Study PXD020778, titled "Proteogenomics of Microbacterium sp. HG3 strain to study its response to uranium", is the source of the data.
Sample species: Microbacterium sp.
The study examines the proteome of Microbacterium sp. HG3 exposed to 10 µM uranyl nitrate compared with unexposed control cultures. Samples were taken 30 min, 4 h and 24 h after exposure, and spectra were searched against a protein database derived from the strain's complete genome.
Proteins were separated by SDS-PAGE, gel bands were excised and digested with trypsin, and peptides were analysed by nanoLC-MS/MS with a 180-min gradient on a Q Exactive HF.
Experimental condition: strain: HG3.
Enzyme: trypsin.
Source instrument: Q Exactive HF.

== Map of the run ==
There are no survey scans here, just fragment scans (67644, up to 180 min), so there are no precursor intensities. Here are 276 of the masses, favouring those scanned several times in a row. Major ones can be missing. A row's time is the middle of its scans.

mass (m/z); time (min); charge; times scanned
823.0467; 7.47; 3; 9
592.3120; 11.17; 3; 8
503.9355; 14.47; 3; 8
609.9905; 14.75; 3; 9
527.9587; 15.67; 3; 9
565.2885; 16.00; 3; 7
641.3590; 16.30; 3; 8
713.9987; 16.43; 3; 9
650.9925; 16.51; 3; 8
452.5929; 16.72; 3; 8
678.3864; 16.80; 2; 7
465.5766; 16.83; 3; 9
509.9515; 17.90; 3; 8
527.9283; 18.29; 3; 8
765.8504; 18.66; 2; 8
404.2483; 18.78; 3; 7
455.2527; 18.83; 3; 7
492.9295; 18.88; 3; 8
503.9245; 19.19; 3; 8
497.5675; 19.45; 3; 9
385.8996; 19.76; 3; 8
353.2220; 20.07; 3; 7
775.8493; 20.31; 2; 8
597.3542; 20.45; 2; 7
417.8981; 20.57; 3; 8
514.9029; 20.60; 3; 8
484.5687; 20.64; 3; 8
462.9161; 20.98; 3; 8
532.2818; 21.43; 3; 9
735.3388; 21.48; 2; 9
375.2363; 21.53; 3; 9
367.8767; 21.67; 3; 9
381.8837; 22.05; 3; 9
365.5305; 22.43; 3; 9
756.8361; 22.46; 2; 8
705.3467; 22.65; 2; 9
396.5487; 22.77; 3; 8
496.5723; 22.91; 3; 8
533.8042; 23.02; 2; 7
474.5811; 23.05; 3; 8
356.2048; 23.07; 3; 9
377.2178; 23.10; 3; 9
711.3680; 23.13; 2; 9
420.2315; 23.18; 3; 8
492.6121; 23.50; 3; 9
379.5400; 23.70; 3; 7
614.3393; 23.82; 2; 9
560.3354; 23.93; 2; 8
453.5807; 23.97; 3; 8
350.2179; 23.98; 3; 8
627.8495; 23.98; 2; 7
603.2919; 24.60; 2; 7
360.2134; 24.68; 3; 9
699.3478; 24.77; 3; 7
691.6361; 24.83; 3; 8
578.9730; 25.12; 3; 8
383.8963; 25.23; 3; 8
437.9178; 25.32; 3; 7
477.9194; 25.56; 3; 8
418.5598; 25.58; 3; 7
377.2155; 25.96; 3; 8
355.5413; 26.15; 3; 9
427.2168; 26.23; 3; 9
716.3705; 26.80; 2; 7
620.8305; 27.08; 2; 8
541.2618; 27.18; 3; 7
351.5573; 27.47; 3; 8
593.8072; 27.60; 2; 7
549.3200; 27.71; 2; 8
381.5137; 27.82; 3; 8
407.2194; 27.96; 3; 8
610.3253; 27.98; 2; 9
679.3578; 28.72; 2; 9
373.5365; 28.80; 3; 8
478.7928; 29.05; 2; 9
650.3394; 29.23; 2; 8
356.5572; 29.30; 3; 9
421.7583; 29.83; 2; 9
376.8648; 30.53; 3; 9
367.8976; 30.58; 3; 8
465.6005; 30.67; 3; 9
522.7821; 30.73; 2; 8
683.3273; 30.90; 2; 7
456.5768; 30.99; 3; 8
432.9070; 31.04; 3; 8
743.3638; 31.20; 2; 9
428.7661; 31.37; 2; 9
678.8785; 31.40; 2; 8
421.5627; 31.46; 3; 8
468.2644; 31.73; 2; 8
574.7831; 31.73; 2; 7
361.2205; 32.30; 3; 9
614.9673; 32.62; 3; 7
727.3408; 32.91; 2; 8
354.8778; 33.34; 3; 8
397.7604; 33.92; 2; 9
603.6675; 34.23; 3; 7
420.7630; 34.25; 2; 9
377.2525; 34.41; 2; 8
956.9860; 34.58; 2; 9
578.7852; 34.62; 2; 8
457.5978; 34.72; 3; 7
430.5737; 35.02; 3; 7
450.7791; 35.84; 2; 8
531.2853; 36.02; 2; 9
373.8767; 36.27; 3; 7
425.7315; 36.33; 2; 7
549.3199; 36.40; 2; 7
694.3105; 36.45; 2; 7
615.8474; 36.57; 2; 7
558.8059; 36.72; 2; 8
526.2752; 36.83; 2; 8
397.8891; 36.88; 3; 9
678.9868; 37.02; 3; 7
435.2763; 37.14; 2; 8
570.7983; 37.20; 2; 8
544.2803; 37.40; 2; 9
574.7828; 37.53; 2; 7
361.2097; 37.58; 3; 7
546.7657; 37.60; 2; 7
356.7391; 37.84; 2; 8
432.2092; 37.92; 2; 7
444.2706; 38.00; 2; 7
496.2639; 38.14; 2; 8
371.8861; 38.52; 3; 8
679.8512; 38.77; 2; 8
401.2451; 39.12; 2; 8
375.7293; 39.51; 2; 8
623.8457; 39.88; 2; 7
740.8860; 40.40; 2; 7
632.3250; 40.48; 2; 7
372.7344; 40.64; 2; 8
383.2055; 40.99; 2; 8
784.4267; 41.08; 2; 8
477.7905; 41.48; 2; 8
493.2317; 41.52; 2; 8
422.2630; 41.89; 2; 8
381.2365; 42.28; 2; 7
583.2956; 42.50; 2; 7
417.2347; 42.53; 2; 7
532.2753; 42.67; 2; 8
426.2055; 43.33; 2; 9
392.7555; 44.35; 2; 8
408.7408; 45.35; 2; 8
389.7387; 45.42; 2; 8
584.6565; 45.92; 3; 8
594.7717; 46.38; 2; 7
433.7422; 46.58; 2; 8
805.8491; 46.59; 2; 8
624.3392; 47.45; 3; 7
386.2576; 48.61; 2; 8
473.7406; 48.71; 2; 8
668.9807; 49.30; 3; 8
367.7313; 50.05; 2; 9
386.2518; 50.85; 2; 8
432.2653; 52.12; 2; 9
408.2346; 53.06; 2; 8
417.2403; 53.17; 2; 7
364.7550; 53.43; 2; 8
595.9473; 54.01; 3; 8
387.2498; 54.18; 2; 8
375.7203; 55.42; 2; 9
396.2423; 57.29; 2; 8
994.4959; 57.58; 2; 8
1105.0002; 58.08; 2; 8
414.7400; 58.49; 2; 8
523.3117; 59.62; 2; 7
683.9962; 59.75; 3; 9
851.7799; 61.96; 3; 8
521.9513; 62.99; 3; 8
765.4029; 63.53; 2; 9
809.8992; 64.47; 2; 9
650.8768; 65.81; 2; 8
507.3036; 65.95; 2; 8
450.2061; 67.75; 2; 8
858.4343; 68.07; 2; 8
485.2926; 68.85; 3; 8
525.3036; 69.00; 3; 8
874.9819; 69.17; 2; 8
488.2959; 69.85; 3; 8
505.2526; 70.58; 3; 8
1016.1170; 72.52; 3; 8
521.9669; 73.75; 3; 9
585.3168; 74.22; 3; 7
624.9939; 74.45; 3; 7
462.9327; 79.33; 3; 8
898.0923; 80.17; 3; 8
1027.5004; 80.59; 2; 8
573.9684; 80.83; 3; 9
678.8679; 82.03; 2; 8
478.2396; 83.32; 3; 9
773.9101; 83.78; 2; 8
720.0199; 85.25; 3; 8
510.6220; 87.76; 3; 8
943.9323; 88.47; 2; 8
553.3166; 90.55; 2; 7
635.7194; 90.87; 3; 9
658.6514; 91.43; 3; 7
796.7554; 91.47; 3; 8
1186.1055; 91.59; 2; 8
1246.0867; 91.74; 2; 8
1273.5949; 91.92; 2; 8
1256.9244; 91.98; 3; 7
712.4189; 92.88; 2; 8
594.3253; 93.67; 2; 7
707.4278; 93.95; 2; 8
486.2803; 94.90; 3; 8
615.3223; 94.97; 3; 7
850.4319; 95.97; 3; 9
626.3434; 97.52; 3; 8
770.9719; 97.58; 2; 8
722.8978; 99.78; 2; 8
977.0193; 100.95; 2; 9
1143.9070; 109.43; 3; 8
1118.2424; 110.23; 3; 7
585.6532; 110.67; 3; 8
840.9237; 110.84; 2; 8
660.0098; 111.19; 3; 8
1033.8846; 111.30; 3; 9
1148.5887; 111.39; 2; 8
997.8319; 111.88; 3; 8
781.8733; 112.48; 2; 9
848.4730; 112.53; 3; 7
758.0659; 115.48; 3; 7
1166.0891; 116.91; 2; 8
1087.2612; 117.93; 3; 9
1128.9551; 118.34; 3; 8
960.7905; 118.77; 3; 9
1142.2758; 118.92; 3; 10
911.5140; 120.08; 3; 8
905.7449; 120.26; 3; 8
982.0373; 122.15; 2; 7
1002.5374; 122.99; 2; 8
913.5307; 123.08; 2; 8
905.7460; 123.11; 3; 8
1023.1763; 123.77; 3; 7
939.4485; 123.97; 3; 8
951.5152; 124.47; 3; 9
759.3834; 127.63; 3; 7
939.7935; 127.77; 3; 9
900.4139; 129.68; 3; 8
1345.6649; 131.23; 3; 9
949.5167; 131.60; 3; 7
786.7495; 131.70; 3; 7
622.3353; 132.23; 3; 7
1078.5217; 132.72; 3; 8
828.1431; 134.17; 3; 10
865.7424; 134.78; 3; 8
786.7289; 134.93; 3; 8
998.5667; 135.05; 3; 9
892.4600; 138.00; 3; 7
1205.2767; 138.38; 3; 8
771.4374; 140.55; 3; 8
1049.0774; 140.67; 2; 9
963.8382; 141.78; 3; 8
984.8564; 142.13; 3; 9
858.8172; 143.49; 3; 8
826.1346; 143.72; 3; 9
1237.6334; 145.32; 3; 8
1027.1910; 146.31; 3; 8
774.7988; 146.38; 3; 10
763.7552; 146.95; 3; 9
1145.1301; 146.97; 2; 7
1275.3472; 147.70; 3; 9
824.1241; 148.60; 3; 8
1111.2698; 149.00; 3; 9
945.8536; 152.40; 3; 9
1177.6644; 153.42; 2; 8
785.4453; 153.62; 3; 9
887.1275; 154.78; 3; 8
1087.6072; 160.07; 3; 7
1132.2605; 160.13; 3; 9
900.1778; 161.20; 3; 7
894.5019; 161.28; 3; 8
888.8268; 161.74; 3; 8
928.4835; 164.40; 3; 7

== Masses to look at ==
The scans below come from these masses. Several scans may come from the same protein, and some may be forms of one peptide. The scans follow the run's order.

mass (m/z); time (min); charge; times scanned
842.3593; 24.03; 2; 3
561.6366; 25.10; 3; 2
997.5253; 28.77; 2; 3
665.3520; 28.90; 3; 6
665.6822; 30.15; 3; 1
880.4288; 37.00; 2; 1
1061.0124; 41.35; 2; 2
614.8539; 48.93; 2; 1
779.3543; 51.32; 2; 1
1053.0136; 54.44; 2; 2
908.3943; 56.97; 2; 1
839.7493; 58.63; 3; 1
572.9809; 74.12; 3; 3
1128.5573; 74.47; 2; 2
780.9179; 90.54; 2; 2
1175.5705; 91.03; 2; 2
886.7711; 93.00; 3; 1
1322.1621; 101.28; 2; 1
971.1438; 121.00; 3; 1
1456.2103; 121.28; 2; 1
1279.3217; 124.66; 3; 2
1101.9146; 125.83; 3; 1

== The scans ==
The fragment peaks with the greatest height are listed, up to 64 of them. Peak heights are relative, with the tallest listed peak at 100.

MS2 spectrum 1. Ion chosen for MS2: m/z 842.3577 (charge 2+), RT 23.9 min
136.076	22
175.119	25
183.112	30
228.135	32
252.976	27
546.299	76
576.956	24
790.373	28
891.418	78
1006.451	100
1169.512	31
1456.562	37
Peptide: INGDDYDTEDGTNVR
Est. probability: 99%
Identified fragments:
ion	m/z
y9	1006.451
y8	891.418
y5	546.299
b2	228.135
y10	1169.512
y7	790.373
y1	175.119
immonium Y	136.076

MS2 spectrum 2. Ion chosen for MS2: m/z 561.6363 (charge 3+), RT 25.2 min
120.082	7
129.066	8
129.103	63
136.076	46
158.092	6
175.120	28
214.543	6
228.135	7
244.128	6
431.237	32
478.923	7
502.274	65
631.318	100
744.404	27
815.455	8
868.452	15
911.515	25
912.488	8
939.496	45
Peptide: GAVLRQENALEAANAR
Est. probability: 99%
Identified fragments:
ion	m/z
y6	631.318
y5	502.274
b9	939.496
y4	431.237
y1	175.120
y7	744.404
b2	129.066
b3	228.135
y1-NH3	158.092

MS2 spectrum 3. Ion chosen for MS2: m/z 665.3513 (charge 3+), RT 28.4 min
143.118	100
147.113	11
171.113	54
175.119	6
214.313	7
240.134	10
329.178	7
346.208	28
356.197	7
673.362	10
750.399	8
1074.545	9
Peptide: VAGNLQSHLTSNVNNVAQK
Est. probability: 90%
Identified fragments:
ion	m/z
a2	143.118
b2	171.113
y3	346.208
y1	147.113
y6	673.362
y10	1074.545
y3-NH3	329.178

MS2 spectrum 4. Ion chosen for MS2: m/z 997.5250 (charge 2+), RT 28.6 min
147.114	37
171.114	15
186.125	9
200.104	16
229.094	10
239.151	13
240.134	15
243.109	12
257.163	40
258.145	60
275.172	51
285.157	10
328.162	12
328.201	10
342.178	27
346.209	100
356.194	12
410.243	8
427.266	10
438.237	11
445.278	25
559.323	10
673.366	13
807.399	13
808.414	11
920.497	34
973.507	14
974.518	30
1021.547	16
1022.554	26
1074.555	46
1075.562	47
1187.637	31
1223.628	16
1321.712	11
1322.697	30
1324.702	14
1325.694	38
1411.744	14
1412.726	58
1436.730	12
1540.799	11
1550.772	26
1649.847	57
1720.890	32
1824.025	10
The same neutral mass as scan 3, at another charge and at about the same time. Recurring here: that scan's b2, y1, y3, y6 and y10.
Peptide: VAGNLQSHLTSNVNNVAQK
Est. probability: 99%
Identified fragments:
ion	m/z
y3	346.209
y2-NH3	258.145
y2	275.172
y10 isotope	1075.562
y10	1074.555
y2-H2O	257.163
y1	147.114
b9	920.497
y11	1187.637
b4	342.178
y4	445.278
internal AQ	200.104
b10	1021.547
b2	171.114
y12	1324.702
y13	1411.744
y9	973.507
y6	673.366
internal NLQ	356.194
internal NVN	328.162
internal AGN	243.109
b5-NH3	438.237
y4-H2O	427.266
y5	559.323
internal NN	229.094
internal GNL	285.157
y3-H2O	328.201

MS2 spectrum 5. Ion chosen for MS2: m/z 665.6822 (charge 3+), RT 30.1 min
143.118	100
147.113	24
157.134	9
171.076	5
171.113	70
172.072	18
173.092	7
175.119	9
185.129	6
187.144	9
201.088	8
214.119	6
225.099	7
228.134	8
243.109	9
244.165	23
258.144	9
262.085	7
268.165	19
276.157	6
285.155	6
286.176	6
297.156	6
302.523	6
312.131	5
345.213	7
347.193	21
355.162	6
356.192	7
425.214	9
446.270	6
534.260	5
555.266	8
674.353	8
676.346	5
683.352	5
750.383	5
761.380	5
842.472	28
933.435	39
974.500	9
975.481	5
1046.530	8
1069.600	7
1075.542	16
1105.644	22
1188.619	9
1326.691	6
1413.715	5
Compared with scan 4, this peptide measures about 0.99 Da heavier. Shared peaks include scan 4's b2 and y1. Moved by the same mass: that scan's y2 to 276.157, y3 to 347.193, y6 to 674.353, y9 to 974.500, y10 to 1075.542.
Peptide: VAGNLQSHLTSNVNNVAQ[Deamidated]K
Est. probability: 99%
Identified fragments:
ion	m/z
a2	143.118
b2	171.113
y1	147.113
y3	347.193
internal GN	172.072
y10	1075.542
y2-H2O	258.144
y11	1188.619
y9	974.500
internal AGN	243.109
y6	674.353
b3	228.134
internal AQ[Deamidated]	201.088
internal NLQ	356.192
internal SH	225.099
internal AQ[Deamidated]-CO	173.092
y2	276.157
internal NV	214.119
internal GNL	285.155

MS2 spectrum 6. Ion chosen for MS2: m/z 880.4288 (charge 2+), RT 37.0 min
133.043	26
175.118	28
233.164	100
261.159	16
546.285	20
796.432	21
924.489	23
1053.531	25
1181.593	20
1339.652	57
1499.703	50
Peptide: FIC[Carbamidomethyl]GTQEQHLELER
Est. probability: 99%
Source protein: 2-amino-3-ketobutyrate coenzyme A ligase (kbl, A0AAD3X5W5, Microbacterium maritypicum)
Identified fragments:
ion	m/z
a2	233.164
y11	1339.652
y12	1499.703
y1	175.118
immonium C(cam)	133.043
y8	1053.531
y7	924.489
y6	796.432
y9	1181.593
y4	546.285
b2	261.159

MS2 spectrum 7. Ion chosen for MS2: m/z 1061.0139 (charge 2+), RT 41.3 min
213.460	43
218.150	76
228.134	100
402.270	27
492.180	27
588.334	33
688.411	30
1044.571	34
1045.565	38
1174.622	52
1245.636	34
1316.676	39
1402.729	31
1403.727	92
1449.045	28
Peptide: VQTDQM[Oxidation]SAAETQQVGEALAK
Est. probability: 90%
Source protein: Protein-export membrane protein SecF (secF, A0AAD3ZZW4, Microbacterium maritypicum)
Identified fragments:
ion	m/z
b2	228.134
y2	218.150
y10 isotope	1045.565
y10	1044.571
y6	588.334
y14	1402.729
y4	402.270

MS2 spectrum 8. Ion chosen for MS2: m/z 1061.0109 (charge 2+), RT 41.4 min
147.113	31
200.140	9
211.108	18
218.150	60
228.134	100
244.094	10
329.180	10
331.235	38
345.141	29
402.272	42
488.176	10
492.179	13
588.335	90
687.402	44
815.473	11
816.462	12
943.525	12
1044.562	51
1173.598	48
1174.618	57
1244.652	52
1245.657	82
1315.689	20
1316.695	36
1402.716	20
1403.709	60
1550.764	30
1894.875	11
Same precursor as scan 7 and at about the same time. Recurring here: scan 7's b2, y2, y4, y6, y10 and y14.
Peptide: VQTDQM[Oxidation]SAAETQQVGEALAK
Est. probability: 99%
Source protein: Protein-export membrane protein SecF (secF, A0AAD3ZZW4, Microbacterium maritypicum)
Identified fragments:
ion	m/z
b2	228.134
y6	588.335
y2	218.150
y12	1244.652
y10	1044.562
y11	1173.598
y7	687.402
y4	402.272
y3	331.235
y1	147.113
internal QTD	345.141
y14	1402.716
y13	1315.689
b2-NH3	211.108
internal TDQM[Oxidation]	492.179
y9	943.525
y8	815.473
b3	329.180
internal DQ	244.094
a2	200.140

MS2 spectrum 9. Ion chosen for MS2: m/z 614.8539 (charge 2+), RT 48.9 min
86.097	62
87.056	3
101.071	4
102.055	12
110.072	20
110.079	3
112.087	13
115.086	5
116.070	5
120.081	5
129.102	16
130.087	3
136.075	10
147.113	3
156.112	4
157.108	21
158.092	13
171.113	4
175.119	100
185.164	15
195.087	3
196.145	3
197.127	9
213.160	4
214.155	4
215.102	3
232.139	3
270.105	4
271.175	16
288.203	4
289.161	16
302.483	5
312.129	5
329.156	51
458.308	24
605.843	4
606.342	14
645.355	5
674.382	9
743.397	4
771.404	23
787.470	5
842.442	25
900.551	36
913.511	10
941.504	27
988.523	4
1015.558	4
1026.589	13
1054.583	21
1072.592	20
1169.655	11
Peptide: RGDLLSEAVLR
Est. probability: 99%
Identified fragments:
ion	m/z
y1	175.119
immonium L/I	86.097
b3	329.156
y8	900.551
b9	941.504
b8	842.442
y4	458.308
b7	771.404
y1-H2O	157.108
b10	1054.583
y10	1072.592
y2-NH3	271.175
internal VL-CO	185.164
precursor-NH3++	606.342
y1-NH3	158.092
immonium R-NH3	112.087
a10	1026.589
immonium E	102.055
a9	913.511
y6	674.382
y7	787.470
b3-NH3	312.129
precursor-H2O++	605.843
internal VL	213.160
y2	288.203
internal AV	171.113

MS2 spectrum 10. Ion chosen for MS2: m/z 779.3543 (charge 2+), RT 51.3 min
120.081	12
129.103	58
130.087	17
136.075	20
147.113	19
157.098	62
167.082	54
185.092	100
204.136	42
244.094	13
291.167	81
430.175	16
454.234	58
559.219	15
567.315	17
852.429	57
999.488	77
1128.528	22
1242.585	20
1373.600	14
Peptide: PSMNEFGNNLYSGK
Est. probability: 99%
Source protein: Protein-export membrane protein SecF (secF, A0AAD3ZZW4, Microbacterium maritypicum)
Identified fragments:
ion	m/z
b2	185.092
y3	291.167
y9	999.488
a2	157.098
y4	454.234
y1-H2O	129.103
y8	852.429
b2-H2O	167.082
y2	204.136
y10	1128.528
y11	1242.585
immonium Y	136.075
y1	147.113
y5	567.315
y1-NH3	130.087
b4	430.175
b5	559.219
y12	1373.600
internal NE	244.094
immonium F	120.081

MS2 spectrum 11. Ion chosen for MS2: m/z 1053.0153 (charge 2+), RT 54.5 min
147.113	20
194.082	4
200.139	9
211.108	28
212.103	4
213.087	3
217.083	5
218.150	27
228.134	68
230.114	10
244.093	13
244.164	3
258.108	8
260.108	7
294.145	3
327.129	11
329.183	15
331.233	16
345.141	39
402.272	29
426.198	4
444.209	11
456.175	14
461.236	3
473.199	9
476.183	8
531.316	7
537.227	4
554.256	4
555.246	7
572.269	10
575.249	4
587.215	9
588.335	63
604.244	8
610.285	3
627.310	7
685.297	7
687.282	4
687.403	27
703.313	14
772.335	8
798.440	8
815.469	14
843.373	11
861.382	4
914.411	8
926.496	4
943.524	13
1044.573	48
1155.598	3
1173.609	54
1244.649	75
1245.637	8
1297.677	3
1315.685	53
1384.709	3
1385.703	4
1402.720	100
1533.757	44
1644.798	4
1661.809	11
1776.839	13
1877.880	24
Relative to scan 8, the neutral mass is about 15.99 Da lighter. The peaks in common include that scan's y7, y8, y9, y10, y11, y12, y13 and y14.
Peptide: VQTDQMSAAETQQVGEALAK
Est. probability: 99%
Source protein: Protein-export membrane protein SecF (secF, A0AAD3ZZW4, Microbacterium maritypicum)
Identified fragments:
ion	m/z
y14	1402.720
y12	1244.649
b2	228.134
y6	588.335
y11	1173.609
y13	1315.685
y10	1044.573
y15	1533.757
internal QTD	345.141
y4	402.272
b2-NH3	211.108
y2	218.150
y7	687.403
y18	1877.880
y1	147.113
y3	331.233
b3	329.183
y8	815.469
b6	703.313
y9	943.524
y17	1776.839
internal DQ	244.093
b8-H2O	843.373
internal QTD-H2O	327.129
b4	444.209
y16	1661.809
internal QT	230.114
b5	572.269
a2	200.139
internal QTDQ	473.199
internal TDQM	476.183
b9-H2O	914.411
b7-H2O	772.335
internal GEA	258.108
y8-NH3	798.440
b6-H2O	685.297
internal QM	260.108
y5	531.316
b5-NH3	555.246
internal TD	217.083
b8	861.382
b4-H2O	426.198
y9-NH3	926.496
b5-H2O	554.256
y16-NH3	1644.798
internal QT-H2O	212.103
y14-NH3	1385.703
y11-H2O	1155.598
y14-H2O	1384.709
y13-H2O	1297.677

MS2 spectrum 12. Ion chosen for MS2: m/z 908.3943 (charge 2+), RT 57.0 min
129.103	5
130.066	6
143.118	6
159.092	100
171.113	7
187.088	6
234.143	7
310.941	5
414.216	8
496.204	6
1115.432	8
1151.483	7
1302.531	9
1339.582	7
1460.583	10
Peptide: VAWGTSVDDM[Oxidation]IEM[Oxidation]DSK
Est. probability: 90%
Identified fragments:
ion	m/z
immonium W	159.092
y9	1115.432
b4	414.216
y2	234.143
b2	171.113
y4	496.204
a2	143.118
y1-H2O	129.103

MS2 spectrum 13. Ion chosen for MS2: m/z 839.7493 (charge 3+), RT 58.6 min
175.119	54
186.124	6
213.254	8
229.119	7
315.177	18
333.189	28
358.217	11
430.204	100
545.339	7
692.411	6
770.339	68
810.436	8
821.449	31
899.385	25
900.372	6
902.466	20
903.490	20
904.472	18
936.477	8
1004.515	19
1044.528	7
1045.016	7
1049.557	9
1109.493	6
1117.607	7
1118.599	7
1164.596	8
Peptide: ASRDPQDEARVENLDEFVAVTR
Est. probability: 90%
Identified fragments:
ion	m/z
b4	430.204
b7	770.339
y1	175.119
y7	821.449
b8	899.385
b3	315.177
y9	1049.557
y8	936.477
y5	545.339
internal VE	229.119
y18++	1044.528
b10-NH3	1109.493
y6	692.411

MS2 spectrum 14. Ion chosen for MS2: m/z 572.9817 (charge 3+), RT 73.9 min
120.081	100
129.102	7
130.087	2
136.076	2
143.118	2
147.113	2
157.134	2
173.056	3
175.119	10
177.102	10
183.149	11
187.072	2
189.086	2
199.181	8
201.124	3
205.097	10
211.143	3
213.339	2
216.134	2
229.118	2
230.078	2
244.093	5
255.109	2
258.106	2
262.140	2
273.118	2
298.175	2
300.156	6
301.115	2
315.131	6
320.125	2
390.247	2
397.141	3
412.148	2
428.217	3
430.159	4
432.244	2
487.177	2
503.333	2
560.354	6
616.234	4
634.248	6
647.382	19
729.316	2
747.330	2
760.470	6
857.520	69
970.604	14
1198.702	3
Peptide: FGDGAADILPLSGLSKR
Est. probability: 99%
Source protein: NH(3)-dependent NAD(+) synthetase (nadE, A0AAJ6APX8, Microbacterium maritypicum)
Identified fragments:
ion	m/z
immonium F	120.081
y8	857.520
y6	647.382
y9	970.604
internal LP-CO	183.149
a2	177.102
y1	175.119
b2	205.097
internal ADI	300.156
b7	634.248
y5	560.354
y7	760.470
internal DGAA	315.131
internal DGA	244.093
b7-H2O	616.234
internal GD	173.056
internal LP	211.143
internal LS	201.124
b3	320.125
y3	390.247
b8	747.330
b8-H2O	729.316
internal AD	187.072
internal DI	229.118
internal SK	216.134
internal PLS	298.175
y4	503.333
internal GDGA	301.115
internal GDG	230.078

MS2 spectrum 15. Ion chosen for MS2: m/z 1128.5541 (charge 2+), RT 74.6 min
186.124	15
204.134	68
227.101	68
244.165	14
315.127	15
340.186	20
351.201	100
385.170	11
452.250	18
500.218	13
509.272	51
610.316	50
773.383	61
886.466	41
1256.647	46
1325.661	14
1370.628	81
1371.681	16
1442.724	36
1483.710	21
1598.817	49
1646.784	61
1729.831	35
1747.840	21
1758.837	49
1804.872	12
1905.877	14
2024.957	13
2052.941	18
Peptide: GTPELC[Carbamidomethyl]GVADRVDIYTGTFGK
Est. probability: 99%
Source protein: 2-amino-3-ketobutyrate coenzyme A ligase (kbl, A0AAD3X5W5, Microbacterium maritypicum)
Identified fragments:
ion	m/z
y3	351.201
b13	1370.628
y2	204.134
internal PE	227.101
b15	1646.784
y7	773.383
y5	509.272
y6	610.316
y15	1598.817
y16	1758.837
y11	1256.647
y8	886.466
y13	1442.724
b16-H2O	1729.831
b14	1483.710
b16	1747.840
internal PEL	340.186
b19	2052.941
y4	452.250
y12	1371.681
y2-H2O	186.124
b18	1905.877
a19	2024.957
internal PELC[Carbamidomethyl]	500.218
b17	1804.872
b4	385.170

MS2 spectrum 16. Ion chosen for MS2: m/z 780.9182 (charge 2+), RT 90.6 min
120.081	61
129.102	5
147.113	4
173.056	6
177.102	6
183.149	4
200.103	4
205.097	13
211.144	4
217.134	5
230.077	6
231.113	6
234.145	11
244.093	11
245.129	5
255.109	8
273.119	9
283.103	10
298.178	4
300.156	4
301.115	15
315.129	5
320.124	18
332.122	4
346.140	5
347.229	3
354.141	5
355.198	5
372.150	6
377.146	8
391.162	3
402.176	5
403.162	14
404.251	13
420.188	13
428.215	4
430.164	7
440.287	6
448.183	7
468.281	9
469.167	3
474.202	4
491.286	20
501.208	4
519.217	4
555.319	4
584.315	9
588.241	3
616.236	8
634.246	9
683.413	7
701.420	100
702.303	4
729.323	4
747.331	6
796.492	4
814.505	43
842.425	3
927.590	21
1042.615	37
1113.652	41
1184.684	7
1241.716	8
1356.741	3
Compared with scan 14, this peptide measures about 156.10 Da lighter. The peaks in common include that scan's b2, b3, b7 and b8. Shifted by that mass: that scan's y3 to 234.145 (y2 here), y4 to 347.229 (y3 here), y5 to 404.251 (y4 here), y6 to 491.286 (y5 here), y8 to 701.420 (y7 here).
Peptide: FGDGAADILPLSGLSK
Est. probability: 99%
Source protein: NH(3)-dependent NAD(+) synthetase (nadE, A0AAJ6APX8, Microbacterium maritypicum)
Identified fragments:
ion	m/z
y7	701.420
immonium F	120.081
y8	814.505
y11	1113.652
y10	1042.615
y9	927.590
y5	491.286
b3	320.124
internal GDGA	301.115
a5	420.188
b2	205.097
y4	404.251
internal DGA	244.093
y2	234.145
internal PLSGL	468.281
b7	634.246
b7-H2O	616.236
y13	1241.716
b4	377.146
b5	448.183
y7-H2O	683.413
y12	1184.684
b8	747.331
internal GDG	230.077
internal GD	173.056
a2	177.102
internal DGAA	315.129
internal PLSG	355.198
y1-H2O	129.102
b8-H2O	729.323
internal ADI	300.156
b6	519.217
y1	147.113
internal LP	211.144
b6-H2O	501.208
internal PLSGLS	555.319
internal GAA	200.103
internal PLS	298.178
internal LP-CO	183.149
y8-H2O	796.492
y3	347.229
y14	1356.741

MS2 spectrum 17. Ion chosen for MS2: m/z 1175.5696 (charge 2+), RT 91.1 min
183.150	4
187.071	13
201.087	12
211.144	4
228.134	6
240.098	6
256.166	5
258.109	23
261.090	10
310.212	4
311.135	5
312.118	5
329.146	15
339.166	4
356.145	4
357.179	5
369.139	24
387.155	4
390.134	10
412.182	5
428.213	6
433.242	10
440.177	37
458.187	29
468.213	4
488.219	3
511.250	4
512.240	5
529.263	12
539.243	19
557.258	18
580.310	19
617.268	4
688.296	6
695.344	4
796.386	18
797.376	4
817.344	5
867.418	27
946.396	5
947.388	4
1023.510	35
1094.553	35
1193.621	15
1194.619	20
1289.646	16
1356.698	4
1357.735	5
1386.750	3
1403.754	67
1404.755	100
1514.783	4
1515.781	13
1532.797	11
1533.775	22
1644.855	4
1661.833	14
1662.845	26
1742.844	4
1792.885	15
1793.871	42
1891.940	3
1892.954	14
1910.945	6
Peptide: unassigned
A peptide near this m/z would explain some peaks: EAEGAVMEEPIVAGVATDFSQAK, 2+, precursor 1175.07. Ions: b2 201.087, y4 433.242, b5 458.187, b6 557.258, y5 580.310, b7 688.296, y7 796.386, b8 817.344, y8 867.418, y10 1023.510, y11 1094.553, y12 1193.621, y14 1403.754, y15 1532.797, y16 1661.833, y17 1792.885, y18 1891.940

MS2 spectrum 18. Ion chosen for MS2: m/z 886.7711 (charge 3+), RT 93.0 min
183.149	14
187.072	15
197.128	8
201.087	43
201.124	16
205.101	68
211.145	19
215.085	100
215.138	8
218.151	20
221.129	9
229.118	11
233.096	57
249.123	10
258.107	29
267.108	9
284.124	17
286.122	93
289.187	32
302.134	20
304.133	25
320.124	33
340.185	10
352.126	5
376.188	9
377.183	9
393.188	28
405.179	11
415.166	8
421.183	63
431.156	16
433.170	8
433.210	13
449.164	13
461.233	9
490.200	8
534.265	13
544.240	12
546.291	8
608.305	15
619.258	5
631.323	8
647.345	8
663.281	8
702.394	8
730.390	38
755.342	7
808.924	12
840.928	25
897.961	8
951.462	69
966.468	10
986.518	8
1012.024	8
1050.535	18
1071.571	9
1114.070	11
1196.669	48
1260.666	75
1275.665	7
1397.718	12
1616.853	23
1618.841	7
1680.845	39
Peptide: MTAEGFDLLPGEHPIVPVM[Oxidation]FGDAAK
Est. probability: 99%
Source protein: 2-amino-3-ketobutyrate coenzyme A ligase (kbl, A0AAD3X5W5, Microbacterium maritypicum)
Identified fragments:
ion	m/z
b2-H2O	215.085
b3-H2O	286.122
y12	1260.666
y9	951.462
a2	205.101
internal PGEH	421.183
b2	233.096
y12-CH4SO	1196.669
internal AE	201.087
y16	1680.845
internal GFD	320.124
y3	289.187
internal AEG	258.107
b3	304.133
y16++	840.928
y16-CH4SO	1616.853
internal TAE	302.134
y2	218.151
internal LP	211.145
y10	1050.535
internal PGE	284.124
y2-NH3	201.124
internal EG	187.072
y6	608.305
internal LP-CO	183.149
internal GFDL	433.210
internal EGFD	449.164
y16-CH4SO++	808.924
y13	1397.718
a4	405.179
internal DL	229.118
internal FDL	376.188
y5	461.233
internal EH	267.108
b4	433.170
internal PGEHPI	631.323
internal VP	197.128
b4-H2O	415.166
b5	490.200
internal PVM[Oxidation]FGD	663.281
y7	755.342
b6-H2O	619.258

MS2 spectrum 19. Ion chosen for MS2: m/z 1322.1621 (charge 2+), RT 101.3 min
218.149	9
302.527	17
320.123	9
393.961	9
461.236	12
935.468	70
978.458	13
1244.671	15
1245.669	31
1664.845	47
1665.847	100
Peptide: MTAEGFDLLPGEHPIVPVMFGDAAK as its M+1 isotope
Est. probability: 60%
Source protein: 2-amino-3-ketobutyrate coenzyme A ligase (kbl, A0AAD3X5W5, Microbacterium maritypicum), if the peptide is right
Identified fragments:
ion	m/z
y16 isotope	1665.847
y9	935.468
y16	1664.845
y12 isotope	1245.669
y12	1244.671
b9	978.458
y5	461.236
y2	218.149
internal GFD	320.123

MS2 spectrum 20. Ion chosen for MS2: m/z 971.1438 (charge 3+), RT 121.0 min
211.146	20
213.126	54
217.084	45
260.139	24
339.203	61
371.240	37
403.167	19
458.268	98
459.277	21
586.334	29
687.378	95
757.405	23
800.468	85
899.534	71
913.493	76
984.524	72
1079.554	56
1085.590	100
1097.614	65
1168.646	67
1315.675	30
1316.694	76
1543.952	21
Peptide: MSYDDIDFSPIQALTEGEVITQSPVR
Est. probability: 90%
Identified fragments:
ion	m/z
y10	1085.590
y4	458.268
y6	687.378
y7	800.468
y8	899.534
internal PIQ	339.203
y3	371.240
y12	1315.675
y5	586.334
internal PI	211.146

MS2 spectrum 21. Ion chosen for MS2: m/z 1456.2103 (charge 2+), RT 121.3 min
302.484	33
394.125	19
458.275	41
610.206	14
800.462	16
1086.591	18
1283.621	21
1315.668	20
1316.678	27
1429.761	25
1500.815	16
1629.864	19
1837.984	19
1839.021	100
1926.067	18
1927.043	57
Same neutral mass as scan 20, in a different charge state and at about the same time. The peaks in common include scan 20's y4, y7 and y12.
Peptide: MSYDDIDFSPIQALTEGEVITQSPVR
Est. probability: 60%
Identified fragments:
ion	m/z
y4	458.275
y12 isotope	1316.678
y12	1315.668
y17	1837.984
internal YDD	394.125
y7	800.462

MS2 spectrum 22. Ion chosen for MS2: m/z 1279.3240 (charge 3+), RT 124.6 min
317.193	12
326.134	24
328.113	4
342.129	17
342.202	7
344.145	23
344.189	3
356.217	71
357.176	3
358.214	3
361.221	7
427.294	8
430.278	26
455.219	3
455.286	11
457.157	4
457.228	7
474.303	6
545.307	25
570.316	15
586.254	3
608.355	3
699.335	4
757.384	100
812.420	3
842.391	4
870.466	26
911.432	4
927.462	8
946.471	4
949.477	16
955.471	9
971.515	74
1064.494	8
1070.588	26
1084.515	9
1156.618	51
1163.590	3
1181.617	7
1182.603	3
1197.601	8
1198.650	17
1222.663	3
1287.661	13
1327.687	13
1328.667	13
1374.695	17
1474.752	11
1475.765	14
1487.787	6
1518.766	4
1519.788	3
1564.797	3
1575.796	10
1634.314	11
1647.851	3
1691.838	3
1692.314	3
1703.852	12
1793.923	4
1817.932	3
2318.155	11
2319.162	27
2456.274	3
Peptide: LIEVDPDEPFILHPGEFALGATFEQVTLPDDIAAR
Est. probability: 99%
Identified fragments:
ion	m/z
y7	757.384
y9	971.515
b3	356.217
y22 isotope	2319.162
y8	870.466
y4	430.278
y10	1070.588
y5	545.307
internal EVD-H2O	326.134
internal EVD	344.145
internal PDE	342.129
y11	1198.650
b25-H2O++	1374.695
b5	570.316
y13 isotope	1475.765
y12	1327.687
y16	1703.852
y3	317.193
y22	2318.155
y13	1474.752
b4	455.286
y14	1575.796
a4	427.294
b22++	1181.617
internal IEVD	457.228
internal IEV	342.202
internal DPD	328.113
b8	911.432
internal DPDE	457.157
b13	1518.766
internal PDEPFI	699.335
internal PFI	358.214
internal EQV	357.176
internal PFILH	608.355
internal PDEPF	586.254

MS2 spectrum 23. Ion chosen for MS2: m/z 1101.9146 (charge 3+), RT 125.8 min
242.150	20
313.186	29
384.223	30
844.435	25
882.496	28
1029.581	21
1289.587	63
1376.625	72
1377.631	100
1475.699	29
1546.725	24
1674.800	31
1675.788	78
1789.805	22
Peptide: AAAVAADKALFTTIAVLGAAVSGMDAAHEGFQVK as its M+2 isotope
Est. probability: 90%
Identified fragments:
ion	m/z
y13 isotope	1377.631
y13	1376.625
y12	1289.587
y17	1674.800
b5	384.223
y14	1475.699
b4	313.186
b10	882.496
y7	844.435
y15	1546.725
b11	1029.581
internal AAV	242.150

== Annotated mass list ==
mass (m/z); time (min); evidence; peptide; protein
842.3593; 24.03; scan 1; INGDDYDTEDGTNVR; -
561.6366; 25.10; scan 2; GAVLRQENALEAANAR; -
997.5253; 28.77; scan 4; VAGNLQSHLTSNVNNVAQK; -
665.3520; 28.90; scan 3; VAGNLQSHLTSNVNNVAQK; -
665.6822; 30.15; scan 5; VAGNLQSHLTSNVNNVAQ[Deamidated]K; -
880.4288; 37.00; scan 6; FIC[Carbamidomethyl]GTQEQHLELER; kbl
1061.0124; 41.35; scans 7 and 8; VQTDQM[Oxidation]SAAETQQVGEALAK; secF
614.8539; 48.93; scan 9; RGDLLSEAVLR; -
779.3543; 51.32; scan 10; PSMNEFGNNLYSGK; secF
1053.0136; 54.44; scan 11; VQTDQMSAAETQQVGEALAK; secF
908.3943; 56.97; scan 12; VAWGTSVDDM[Oxidation]IEM[Oxidation]DSK; -
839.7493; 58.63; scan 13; ASRDPQDEARVENLDEFVAVTR; -
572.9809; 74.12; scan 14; FGDGAADILPLSGLSKR; nadE
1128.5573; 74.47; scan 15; GTPELC[Carbamidomethyl]GVADRVDIYTGTFGK; kbl
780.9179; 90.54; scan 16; FGDGAADILPLSGLSK; nadE
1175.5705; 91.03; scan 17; unassigned; -
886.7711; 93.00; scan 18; MTAEGFDLLPGEHPIVPVM[Oxidation]FGDAAK; kbl
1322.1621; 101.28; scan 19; MTAEGFDLLPGEHPIVPVMFGDAAK as its M+1 isotope (uncertain); kbl, if the peptide is right
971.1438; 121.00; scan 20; MSYDDIDFSPIQALTEGEVITQSPVR; -
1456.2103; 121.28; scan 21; MSYDDIDFSPIQALTEGEVITQSPVR (uncertain); -
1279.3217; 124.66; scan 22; LIEVDPDEPFILHPGEFALGATFEQVTLPDDIAAR; -
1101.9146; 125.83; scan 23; AAAVAADKALFTTIAVLGAAVSGMDAAHEGFQVK as its M+2 isotope; -

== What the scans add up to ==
- Scans 6, 15 and 18: 3 peptides of 2-amino-3-ketobutyrate coenzyme A ligase (kbl, A0AAD3X5W5, Microbacterium maritypicum). These scans cover residues 80-93, 221-241 and 310-334 of its 392 residues. Scan 19 may belong here too.
- Scans 7, 8, 10 and 11: 2 peptides of Protein-export membrane protein SecF (secF, A0AAD3ZZW4, Microbacterium maritypicum). These scans cover residues 2-15 and 97-116 of its 329 residues.
- Scans 14 and 16: 2 peptides of NH(3)-dependent NAD(+) synthetase (nadE, A0AAJ6APX8, Microbacterium maritypicum). These scans cover residues 172-188 of its 272 residues.